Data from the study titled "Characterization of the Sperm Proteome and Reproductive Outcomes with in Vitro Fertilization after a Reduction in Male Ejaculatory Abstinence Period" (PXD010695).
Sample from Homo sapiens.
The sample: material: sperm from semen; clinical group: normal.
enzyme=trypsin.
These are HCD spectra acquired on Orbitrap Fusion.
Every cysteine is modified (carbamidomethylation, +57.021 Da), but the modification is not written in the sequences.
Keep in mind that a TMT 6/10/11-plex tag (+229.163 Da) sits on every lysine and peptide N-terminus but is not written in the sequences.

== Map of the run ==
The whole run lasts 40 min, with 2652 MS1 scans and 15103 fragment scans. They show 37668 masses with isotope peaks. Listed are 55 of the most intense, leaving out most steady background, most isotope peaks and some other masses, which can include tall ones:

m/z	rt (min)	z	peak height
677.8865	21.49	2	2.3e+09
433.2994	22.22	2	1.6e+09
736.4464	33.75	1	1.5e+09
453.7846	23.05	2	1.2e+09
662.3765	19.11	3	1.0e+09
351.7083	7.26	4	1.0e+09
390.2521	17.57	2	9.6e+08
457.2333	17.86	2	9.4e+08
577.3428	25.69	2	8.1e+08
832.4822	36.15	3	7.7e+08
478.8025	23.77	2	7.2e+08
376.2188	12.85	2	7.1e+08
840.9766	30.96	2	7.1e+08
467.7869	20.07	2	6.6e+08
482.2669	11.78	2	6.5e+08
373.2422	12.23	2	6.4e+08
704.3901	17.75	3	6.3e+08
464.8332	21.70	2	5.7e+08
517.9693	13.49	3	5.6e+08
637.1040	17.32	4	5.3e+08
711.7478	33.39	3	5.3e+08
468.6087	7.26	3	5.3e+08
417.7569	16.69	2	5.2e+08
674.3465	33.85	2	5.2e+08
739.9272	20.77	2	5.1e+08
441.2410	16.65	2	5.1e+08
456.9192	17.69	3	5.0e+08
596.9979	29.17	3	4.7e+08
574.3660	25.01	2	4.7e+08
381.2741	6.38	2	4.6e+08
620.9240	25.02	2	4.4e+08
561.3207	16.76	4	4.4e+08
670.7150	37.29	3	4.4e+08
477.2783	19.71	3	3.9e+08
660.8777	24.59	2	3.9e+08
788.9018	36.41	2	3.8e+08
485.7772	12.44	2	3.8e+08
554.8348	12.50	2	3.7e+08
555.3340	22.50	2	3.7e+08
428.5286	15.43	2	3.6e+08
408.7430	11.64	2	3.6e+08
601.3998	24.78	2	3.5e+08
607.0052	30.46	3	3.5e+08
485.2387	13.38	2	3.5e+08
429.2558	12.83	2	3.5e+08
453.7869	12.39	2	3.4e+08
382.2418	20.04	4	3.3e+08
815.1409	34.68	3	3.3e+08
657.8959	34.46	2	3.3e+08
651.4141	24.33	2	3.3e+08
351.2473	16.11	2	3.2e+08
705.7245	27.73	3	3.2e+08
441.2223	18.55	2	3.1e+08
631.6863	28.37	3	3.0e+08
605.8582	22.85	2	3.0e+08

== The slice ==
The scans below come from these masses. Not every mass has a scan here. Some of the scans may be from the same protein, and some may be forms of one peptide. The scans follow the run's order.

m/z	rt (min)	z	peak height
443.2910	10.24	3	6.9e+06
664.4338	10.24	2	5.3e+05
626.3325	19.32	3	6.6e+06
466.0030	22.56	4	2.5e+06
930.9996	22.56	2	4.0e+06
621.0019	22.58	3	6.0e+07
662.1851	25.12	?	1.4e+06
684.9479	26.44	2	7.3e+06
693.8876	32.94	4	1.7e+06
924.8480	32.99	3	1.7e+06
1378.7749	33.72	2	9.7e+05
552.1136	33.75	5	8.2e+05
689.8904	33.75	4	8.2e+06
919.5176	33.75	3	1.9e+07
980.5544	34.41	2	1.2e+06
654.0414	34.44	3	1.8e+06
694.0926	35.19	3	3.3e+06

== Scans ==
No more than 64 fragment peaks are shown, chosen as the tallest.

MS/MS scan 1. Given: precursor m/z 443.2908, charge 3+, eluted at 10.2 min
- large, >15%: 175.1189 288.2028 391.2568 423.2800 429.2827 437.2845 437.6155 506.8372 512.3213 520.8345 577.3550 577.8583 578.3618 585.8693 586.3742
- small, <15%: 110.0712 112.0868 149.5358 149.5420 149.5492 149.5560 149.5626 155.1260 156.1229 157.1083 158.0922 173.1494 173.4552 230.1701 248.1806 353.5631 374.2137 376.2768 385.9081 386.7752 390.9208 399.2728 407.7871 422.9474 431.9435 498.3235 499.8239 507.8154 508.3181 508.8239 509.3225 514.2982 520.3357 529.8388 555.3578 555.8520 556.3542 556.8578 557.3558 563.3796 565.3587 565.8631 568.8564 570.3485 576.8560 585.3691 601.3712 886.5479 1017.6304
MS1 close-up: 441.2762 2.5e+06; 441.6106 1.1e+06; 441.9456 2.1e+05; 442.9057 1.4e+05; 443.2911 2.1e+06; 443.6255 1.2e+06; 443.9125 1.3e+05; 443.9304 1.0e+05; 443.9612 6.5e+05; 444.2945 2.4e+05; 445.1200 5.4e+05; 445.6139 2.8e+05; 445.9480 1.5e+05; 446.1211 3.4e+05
Sequence: AKRPELR
Certainty: 70%
Could also be: none of these, probability 30%
Protein: Long-chain-fatty-acid--CoA ligase 1 (ACSL1, P33121) (or a close relative), if the peptide is right
Labelled peaks: imm R-NH3 = 112.09, y1-H2O = 157.11, y1-NH3 = 158.09, y1 = 175.12, tag ion = 230.17, y2 = 288.20, b3-NH3^2 = 399.27, b3^2 = 407.79, precursor-H2O^3 = 437.28, precursor-NH3^3 = 437.62, b5-NH3^2 = 512.32, y4 = 514.30, b5^2 = 520.83

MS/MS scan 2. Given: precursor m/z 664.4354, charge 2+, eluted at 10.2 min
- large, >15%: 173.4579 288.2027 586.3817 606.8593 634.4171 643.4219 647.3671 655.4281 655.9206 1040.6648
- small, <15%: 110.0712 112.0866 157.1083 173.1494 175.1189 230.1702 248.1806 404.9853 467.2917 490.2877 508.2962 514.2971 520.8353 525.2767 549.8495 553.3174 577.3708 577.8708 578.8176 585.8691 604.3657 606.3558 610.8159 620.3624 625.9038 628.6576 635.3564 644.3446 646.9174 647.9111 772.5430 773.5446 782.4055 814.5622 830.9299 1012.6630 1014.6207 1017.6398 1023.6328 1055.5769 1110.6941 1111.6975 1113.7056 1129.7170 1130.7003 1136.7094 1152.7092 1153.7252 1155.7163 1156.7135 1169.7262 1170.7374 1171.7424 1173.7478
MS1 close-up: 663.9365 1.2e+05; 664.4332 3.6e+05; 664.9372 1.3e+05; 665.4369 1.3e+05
Sequence: AKRPELR
Certainty: 75%
Could also be: none of these, probability 25%
Protein: Long-chain-fatty-acid--CoA ligase 1 (ACSL1, P33121) (or a close relative), if the peptide is right
Labelled peaks: imm R-NH3 = 112.09, y1-H2O = 157.11, y1 = 175.12, tag ion = 230.17, y2 = 288.20, y4 = 514.30, b5^2 = 520.84, b6^2 = 577.37, precursor-H2O^2 = 655.43, precursor-NH3^2 = 655.92, b3 = 814.56, a5 = 1012.66, b5-NH3 = 1023.63, b5 = 1040.66, b6-NH3 = 1136.71, b6 = 1153.73

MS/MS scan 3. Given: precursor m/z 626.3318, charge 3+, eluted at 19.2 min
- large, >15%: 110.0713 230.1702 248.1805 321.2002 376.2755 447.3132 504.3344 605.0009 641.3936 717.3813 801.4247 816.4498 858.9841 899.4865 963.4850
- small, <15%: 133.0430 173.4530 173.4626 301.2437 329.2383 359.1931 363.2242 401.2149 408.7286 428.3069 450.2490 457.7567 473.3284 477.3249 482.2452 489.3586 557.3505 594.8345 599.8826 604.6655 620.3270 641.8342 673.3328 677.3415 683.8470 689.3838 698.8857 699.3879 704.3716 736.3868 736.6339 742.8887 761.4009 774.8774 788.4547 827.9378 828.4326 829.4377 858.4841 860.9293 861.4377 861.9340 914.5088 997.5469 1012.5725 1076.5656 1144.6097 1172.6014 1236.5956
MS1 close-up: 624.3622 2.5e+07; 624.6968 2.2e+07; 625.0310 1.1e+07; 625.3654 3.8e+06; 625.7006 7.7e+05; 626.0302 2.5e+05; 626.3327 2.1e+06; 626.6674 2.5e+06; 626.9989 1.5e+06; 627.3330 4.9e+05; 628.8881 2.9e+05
Sequence: VVECVM(ox)LCHGAK
Certainty: 99%
Could also be: n/a
Protein: Long-chain-fatty-acid--CoA ligase 1 (ACSL1, P33121)
Labelled peaks: imm H = 110.07, imm C(cam) = 133.04, tag ion = 230.17, a1 = 301.24, y4^2 = 321.20, b1 = 329.24, y1 = 376.28, y5^2 = 401.21, b2 = 428.31, y2 = 447.31, y6^2 = 457.76, y3 = 504.33, b3 = 557.35, precursor-CH4SO^3 = 605.00, precursor-H2O^3 = 620.33, y4 = 641.39, a4 = 689.38, b4 = 717.38, y11^2 = 774.88, a5 = 788.45, y5 = 801.42, b5 = 816.45, b6-CH4SO = 899.49, y6 = 914.51, b6 = 963.49, y7-CH4SO = 997.55, b7-CH4SO = 1012.57, b7 = 1076.57, b8-CH4SO = 1172.60, b8 = 1236.60

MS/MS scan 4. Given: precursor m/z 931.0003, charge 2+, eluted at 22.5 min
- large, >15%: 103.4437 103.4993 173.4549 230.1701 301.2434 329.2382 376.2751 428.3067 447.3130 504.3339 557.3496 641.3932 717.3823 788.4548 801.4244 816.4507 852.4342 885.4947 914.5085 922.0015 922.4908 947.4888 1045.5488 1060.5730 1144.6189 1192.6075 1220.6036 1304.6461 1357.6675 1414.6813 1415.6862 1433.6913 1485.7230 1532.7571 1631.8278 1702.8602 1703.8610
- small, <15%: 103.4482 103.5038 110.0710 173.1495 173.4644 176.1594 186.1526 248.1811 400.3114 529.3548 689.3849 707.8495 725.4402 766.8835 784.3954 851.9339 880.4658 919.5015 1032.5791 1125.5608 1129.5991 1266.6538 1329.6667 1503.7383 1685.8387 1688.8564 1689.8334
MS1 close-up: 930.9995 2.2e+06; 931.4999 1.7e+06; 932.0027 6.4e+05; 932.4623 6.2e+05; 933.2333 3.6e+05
Relative to scan 3, this peptide measures about 15.99 Da lighter. Recurring here: that scan's b4, b5, y1, y2, y3, y4, y5 and y6. Moved by the same mass, divided by the ion's charge: scan 3's b6 to 947.49, b7 to 1060.57, b8 to 1220.60, y11^2 to 766.88.
Sequence: VVECVMLCHGAK
Certainty: 99%
Could also be: n/a
Protein: Long-chain-fatty-acid--CoA ligase 1 (ACSL1, P33121)
Labelled peaks: imm H = 110.07, tag ion = 230.17, a1 = 301.24, b1 = 329.24, y1 = 376.28, a2 = 400.31, b2 = 428.31, y2 = 447.31, y3 = 504.33, a3 = 529.35, b3 = 557.35, y4 = 641.39, a4 = 689.38, b10^2 = 707.85, b4 = 717.38, y11^2 = 766.88, y5-NH3 = 784.40, a5 = 788.45, y5 = 801.42, b5 = 816.45, y6 = 914.51, precursor-H2O^2 = 922.00, precursor-NH3^2 = 922.49, b6 = 947.49, a7 = 1032.58, y7 = 1045.55, b7 = 1060.57, y8 = 1144.62, a8 = 1192.61, b8 = 1220.60, y9 = 1304.65, a9 = 1329.67, b9 = 1357.67, b10 = 1414.68, y10-H2O = 1415.69, y10 = 1433.69, b11 = 1485.72, y11 = 1532.76

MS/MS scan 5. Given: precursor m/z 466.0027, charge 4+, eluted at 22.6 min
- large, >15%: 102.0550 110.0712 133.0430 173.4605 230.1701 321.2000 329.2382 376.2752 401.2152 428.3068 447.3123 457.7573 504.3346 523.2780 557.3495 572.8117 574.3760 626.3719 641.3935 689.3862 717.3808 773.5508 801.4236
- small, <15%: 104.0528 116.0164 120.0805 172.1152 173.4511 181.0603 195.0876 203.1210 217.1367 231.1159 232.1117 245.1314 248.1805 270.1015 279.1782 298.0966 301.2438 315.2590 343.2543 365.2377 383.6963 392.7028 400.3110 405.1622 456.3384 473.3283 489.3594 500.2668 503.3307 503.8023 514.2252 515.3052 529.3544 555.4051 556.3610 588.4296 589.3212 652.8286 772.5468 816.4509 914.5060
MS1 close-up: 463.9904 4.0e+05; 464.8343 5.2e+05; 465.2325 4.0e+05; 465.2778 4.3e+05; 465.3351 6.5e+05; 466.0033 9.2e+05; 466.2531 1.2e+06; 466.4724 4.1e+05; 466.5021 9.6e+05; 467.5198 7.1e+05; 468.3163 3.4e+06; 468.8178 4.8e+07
The same neutral mass as scan 4, at another charge and at about the same time. Shared peaks include scan 4's b4, b5, y1, y2, y3, y4, y5 and y6.
Sequence: VVECVMLCHGAK
Certainty: 99%
Could also be: n/a
Protein: Long-chain-fatty-acid--CoA ligase 1 (ACSL1, P33121)
Labelled peaks: imm E = 102.06, imm M = 104.05, imm H = 110.07, imm C(cam) = 133.04, HG internal = 195.09, VM-CO internal = 203.12, ML-CO internal = 217.14, tag ion = 230.17, VM internal = 231.12, ML internal = 245.13, CH-CO internal = 270.10, CH internal = 298.10, a1 = 301.24, y4^2 = 321.20, b1 = 329.24, y1 = 376.28, y5-NH3^2 = 392.70, a2 = 400.31, y5^2 = 401.22, MLC internal = 405.16, b2 = 428.31, y2 = 447.31, y6^2 = 457.76, y3 = 504.33, y7^2 = 523.28, a3 = 529.35, b3 = 557.35, y8^2 = 572.81, y4 = 641.39, y9^2 = 652.83, a4 = 689.39, b4 = 717.38, y5 = 801.42, b5 = 816.45, y6 = 914.51

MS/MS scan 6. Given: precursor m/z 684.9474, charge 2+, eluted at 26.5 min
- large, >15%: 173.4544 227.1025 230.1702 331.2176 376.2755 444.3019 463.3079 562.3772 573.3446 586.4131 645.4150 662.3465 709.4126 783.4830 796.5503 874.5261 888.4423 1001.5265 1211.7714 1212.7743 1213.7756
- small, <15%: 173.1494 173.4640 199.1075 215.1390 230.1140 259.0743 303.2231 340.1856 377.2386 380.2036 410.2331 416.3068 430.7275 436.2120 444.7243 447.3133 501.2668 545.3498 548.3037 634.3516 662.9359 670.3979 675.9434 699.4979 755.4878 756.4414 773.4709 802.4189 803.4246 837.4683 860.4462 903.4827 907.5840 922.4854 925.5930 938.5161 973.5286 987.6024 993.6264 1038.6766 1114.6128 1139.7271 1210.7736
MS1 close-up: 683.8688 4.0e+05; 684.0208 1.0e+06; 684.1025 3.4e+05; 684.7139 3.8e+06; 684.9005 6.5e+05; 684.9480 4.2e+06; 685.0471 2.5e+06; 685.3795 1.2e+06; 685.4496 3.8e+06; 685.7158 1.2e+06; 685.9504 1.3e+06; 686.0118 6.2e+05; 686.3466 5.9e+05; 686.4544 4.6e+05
Sequence: TLEPIPLK
Certainty: 99%
Could also be: n/a
Protein: UBX domain-containing protein 11 (UBXN11, Q5T124)
Labelled peaks: EP-CO internal = 199.11, EP internal = 227.10, tag ion = 230.17, a1 = 303.22, b1 = 331.22, LEP internal = 340.19, y1 = 376.28, a2 = 416.31, b2 = 444.30, a3 = 545.35, b3 = 573.34, y3 = 586.41, b4 = 670.40, precursor-H2O^2 = 675.94, y4 = 699.50, a5 = 755.49, b5 = 783.48, y5 = 796.55, y6-H2O = 907.58, y6 = 925.59, b7 = 993.63, y7 = 1038.68
Further peaks fit a co-eluting peptide: FGGGNPELLTQM(ox)VSK [z=3] - y2 = 463.31, b4 = 548.30, y3 = 562.38, b5 = 662.35, y4 = 709.41, y5 = 837.47, b7 = 888.44, y6 = 938.52, b8 = 1001.53, b9 = 1114.61

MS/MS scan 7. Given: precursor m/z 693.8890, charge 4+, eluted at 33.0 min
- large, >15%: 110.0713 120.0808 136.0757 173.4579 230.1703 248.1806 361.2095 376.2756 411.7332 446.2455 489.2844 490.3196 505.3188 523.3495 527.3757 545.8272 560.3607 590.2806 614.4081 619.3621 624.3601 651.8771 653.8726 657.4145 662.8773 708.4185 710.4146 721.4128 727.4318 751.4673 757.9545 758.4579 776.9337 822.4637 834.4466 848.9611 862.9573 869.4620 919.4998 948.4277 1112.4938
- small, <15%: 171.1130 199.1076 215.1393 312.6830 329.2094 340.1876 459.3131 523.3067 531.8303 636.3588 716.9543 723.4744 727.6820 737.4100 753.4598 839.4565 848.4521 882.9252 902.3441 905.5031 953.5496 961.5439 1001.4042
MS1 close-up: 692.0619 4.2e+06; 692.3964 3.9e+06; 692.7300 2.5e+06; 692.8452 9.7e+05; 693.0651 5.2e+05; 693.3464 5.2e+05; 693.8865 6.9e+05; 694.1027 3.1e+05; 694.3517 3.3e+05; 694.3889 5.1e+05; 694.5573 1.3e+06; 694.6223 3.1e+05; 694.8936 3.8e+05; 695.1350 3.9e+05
Sequence: GITLHPELFSIDN(deam)GLLTPTM(ox)K
Certainty: 98%
Could also be: n/a
Protein: Long-chain-fatty-acid--CoA ligase 1 (ACSL1, P33121)
Labelled peaks: imm H = 110.07, imm F = 120.08, GL internal = 171.11, TP internal = 199.11, IT internal = 215.14, tag ion = 230.17, y3^2 = 312.68, y4-CH4SO^2 = 329.21, PEL internal = 340.19, y4^2 = 361.21, y1 = 376.28, y5^2 = 411.73, y2-CH4SO = 459.31, b7^2 = 489.28, y2 = 523.31, b8^2 = 545.83, y3-CH4SO = 560.36, b4 = 614.41, b9^2 = 619.36, y3 = 624.36, b10-H2O^2 = 653.87, y4-CH4SO = 657.41, b10^2 = 662.88, b11-H2O^2 = 710.41, y4 = 721.41, a5 = 723.47, b5 = 751.47, y5-CH4SO = 758.46, b12^2 = 776.93, y5 = 822.46, b13^2 = 834.45, b14^2 = 862.96, b15^2 = 919.50

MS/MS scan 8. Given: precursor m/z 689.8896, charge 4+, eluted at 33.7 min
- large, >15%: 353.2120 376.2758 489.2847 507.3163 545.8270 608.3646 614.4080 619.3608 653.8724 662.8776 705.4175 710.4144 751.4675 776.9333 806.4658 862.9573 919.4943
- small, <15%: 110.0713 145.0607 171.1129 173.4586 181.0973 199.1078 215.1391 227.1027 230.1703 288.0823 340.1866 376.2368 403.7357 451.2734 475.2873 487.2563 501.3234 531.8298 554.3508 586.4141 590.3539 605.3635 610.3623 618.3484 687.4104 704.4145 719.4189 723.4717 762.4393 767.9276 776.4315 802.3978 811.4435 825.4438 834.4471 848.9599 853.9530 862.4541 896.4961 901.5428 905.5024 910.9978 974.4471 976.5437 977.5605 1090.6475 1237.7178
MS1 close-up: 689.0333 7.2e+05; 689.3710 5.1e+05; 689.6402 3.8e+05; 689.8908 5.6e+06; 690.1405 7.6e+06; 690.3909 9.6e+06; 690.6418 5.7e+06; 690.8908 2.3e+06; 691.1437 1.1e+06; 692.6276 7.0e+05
Against scan 7, this peptide measures about 16.00 Da lighter. Recurring here: that scan's b8^2, b9^2, b10^2, b12^2, b13^2, b14^2, b15^2 and y1. Shifted by that mass, divided by the ion's charge: scan 7's y2 to 507.32, y3 to 608.36, y4 to 705.42, y4^2 to 353.21, y5 to 806.47.
Sequence: GITLHPELFSIDN(deam)GLLTPTMK
Certainty: 99%
Could also be: n/a
Protein: Long-chain-fatty-acid--CoA ligase 1 (ACSL1, P33121)
Labelled peaks: imm H = 110.07, GL internal = 171.11, TP-H2O internal = 181.10, TP internal = 199.11, IT internal = 215.14, PE internal = 227.10, tag ion = 230.17, DN(deam)G internal = 288.08, PEL internal = 340.19, y4^2 = 353.21, b5^2 = 376.24, y1 = 376.28, y5^2 = 403.74, y6-H2O^2 = 451.27, PELF internal = 487.26, b7^2 = 489.28, b3 = 501.32, y2 = 507.32, b8^2 = 545.83, a4 = 586.41, y3-H2O = 590.35, y3 = 608.36, b9-H2O^2 = 610.36, b4 = 614.41, b9^2 = 619.36, b10-H2O^2 = 653.87, b10^2 = 662.88, y4-H2O = 687.41, y4 = 705.42, b11-H2O^2 = 710.41, b11^2 = 719.42, a5 = 723.47, b5 = 751.47, b12-H2O^2 = 767.93, b12^2 = 776.93, y5 = 806.47, b13-H2O^2 = 825.44, b13^2 = 834.45, b14-H2O^2 = 853.95, b14^2 = 862.96, y6-H2O = 901.54, b15^2 = 919.49, b7 = 977.56, b8 = 1090.65, b9 = 1237.72

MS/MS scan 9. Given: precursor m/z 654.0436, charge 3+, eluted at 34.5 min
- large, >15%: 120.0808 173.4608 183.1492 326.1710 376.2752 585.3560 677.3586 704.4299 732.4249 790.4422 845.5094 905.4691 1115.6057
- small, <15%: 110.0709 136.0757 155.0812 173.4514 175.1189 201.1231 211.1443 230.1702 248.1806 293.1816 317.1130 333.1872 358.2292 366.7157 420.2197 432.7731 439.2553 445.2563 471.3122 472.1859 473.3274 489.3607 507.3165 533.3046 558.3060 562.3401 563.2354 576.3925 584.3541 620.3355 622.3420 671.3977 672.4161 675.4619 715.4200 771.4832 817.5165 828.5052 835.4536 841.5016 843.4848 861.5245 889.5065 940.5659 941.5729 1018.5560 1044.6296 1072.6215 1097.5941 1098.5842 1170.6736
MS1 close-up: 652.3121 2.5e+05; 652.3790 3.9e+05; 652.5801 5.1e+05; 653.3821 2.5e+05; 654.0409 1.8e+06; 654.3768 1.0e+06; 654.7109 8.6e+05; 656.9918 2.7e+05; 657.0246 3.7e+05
Sequence: QLNFIPIDLGSLSSAR
Certainty: 99%
Could also be: n/a
Protein: Metalloreductase STEAP2 (STEAP2, Q8NFT2)
Labelled peaks: imm F = 120.08, y1 = 175.12, IP-CO internal = 183.15, SL internal = 201.12, IP internal = 211.14, tag ion = 230.17, PID internal = 326.17, y3 = 333.19, b1 = 358.23, y4 = 420.22, IPID internal = 439.26, b2 = 471.31, y5 = 533.30, y11^2 = 558.31, b3 = 585.36, y6 = 620.34, y7 = 677.36, a4 = 704.43, b4 = 732.42, y8 = 790.44, a5 = 817.52, b5 = 845.51, y9 = 905.47, y10 = 1018.56, y11-H2O = 1097.59, y11-NH3 = 1098.58, y11 = 1115.61, b8 = 1170.67

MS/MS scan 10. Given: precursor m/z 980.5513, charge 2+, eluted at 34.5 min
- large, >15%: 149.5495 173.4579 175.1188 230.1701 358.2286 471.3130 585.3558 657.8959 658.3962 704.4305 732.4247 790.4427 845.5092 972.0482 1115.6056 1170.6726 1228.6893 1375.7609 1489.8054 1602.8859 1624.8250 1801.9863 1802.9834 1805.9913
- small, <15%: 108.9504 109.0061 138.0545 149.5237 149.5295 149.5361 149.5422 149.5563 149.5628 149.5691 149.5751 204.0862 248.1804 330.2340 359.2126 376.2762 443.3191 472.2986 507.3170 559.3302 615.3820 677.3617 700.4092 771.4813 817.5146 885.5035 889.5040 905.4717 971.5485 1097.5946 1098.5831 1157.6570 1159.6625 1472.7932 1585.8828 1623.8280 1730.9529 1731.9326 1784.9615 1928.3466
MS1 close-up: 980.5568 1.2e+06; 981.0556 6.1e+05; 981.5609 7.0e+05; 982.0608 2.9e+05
The same neutral mass as scan 9, at another charge and at about the same time. Shared peaks include scan 9's b4, b5, b8, y1, y7, y8, y9 and y11.
Sequence: QLNFIPIDLGSLSSAR
Certainty: 90%
Could also be: n/a
Protein: Metalloreductase STEAP2 (STEAP2, Q8NFT2)
Labelled peaks: y1 = 175.12, tag ion = 230.17, a1 = 330.23, b1 = 358.23, a2 = 443.32, b2 = 471.31, b3 = 585.36, y7 = 677.36, a4 = 704.43, b4 = 732.42, y8 = 790.44, a5 = 817.51, b5 = 845.51, y9 = 905.47, precursor-H2O^2 = 971.55, precursor-NH3^2 = 972.05, y11-H2O = 1097.59, y11-NH3 = 1098.58, y11 = 1115.61, b8 = 1170.67, y12 = 1228.69, y13 = 1375.76, y14 = 1489.81, y15 = 1602.89

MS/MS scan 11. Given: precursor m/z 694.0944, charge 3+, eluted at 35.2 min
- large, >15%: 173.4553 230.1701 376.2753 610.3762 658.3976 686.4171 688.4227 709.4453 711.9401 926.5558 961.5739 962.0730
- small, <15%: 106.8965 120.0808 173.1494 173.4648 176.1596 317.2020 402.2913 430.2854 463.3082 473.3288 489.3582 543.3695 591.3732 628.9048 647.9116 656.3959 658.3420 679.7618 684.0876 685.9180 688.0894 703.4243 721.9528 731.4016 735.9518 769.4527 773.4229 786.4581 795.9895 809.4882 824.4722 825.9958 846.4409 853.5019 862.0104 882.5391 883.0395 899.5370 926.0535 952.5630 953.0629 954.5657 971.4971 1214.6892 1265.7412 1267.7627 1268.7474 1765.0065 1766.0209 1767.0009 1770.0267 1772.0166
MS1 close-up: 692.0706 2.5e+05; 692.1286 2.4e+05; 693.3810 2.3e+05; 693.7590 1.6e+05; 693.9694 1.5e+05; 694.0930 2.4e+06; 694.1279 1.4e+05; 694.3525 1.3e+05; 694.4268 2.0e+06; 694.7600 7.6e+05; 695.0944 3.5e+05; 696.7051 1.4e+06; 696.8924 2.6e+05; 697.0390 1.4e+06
Sequence: SLLDQLKDVFSK
Certainty: 99%
Could also be: n/a
Protein: N-alpha-acetyltransferase 25, NatB auxiliary subunit (NAA25, Q14CX7)
Labelled peaks: imm F = 120.08, tag ion = 230.17, b1 = 317.20, y1 = 376.28, a2 = 402.29, b2 = 430.29, y2 = 463.31, b3 = 543.37, y6^2 = 591.37, y3 = 610.38, b7^2 = 628.90, y7^2 = 647.91, b4 = 658.40, b8^2 = 686.42, precursor-H2O^3 = 688.09, precursor-NH3^3 = 688.42, y8-NH3^2 = 703.42, y4 = 709.45, y8^2 = 711.94, b9^2 = 735.95, y9^2 = 769.45, b5 = 786.46, b10^2 = 809.49, y5 = 824.47, y10^2 = 826.00, y11^2 = 882.54, y11^2+i = 883.04, b6 = 899.54

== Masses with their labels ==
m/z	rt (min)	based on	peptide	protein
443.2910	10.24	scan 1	AKRPELR (uncertain)	ACSL1 (or a close relative), if the peptide is right
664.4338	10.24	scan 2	AKRPELR (uncertain)	ACSL1 (or a close relative), if the peptide is right
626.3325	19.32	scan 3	VVECVM(ox)LCHGAK	ACSL1
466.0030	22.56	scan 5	VVECVMLCHGAK	ACSL1
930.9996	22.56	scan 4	VVECVMLCHGAK	ACSL1
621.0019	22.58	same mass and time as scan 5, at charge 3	VVECVMLCHGAK	ACSL1
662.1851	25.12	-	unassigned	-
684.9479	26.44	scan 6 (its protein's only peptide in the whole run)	TLEPIPLK	UBXN11 (rests on one peptide)
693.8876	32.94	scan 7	GITLHPELFSIDN(deam)GLLTPTM(ox)K	ACSL1
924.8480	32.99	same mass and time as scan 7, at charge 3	GITLHPELFSIDN(deam)GLLTPTM(ox)K	ACSL1
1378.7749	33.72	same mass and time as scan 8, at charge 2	GITLHPELFSIDN(deam)GLLTPTMK	ACSL1
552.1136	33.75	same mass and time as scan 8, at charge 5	GITLHPELFSIDN(deam)GLLTPTMK	ACSL1
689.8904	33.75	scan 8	GITLHPELFSIDN(deam)GLLTPTMK	ACSL1
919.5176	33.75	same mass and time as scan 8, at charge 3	GITLHPELFSIDN(deam)GLLTPTMK	ACSL1
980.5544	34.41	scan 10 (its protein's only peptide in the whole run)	QLNFIPIDLGSLSSAR	STEAP2 (rests on one peptide)
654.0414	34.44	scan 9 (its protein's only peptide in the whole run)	QLNFIPIDLGSLSSAR	STEAP2 (rests on one peptide)
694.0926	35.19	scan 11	SLLDQLKDVFSK	NAA25

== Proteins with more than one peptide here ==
- Scans 3, 4, 5, 7 and 8: 2 peptides of Long-chain-fatty-acid--CoA ligase 1 (ACSL1, P33121). These scans cover residues 329-340 and 655-675 of its 698 residues. Scans 1 and 2 may belong here too.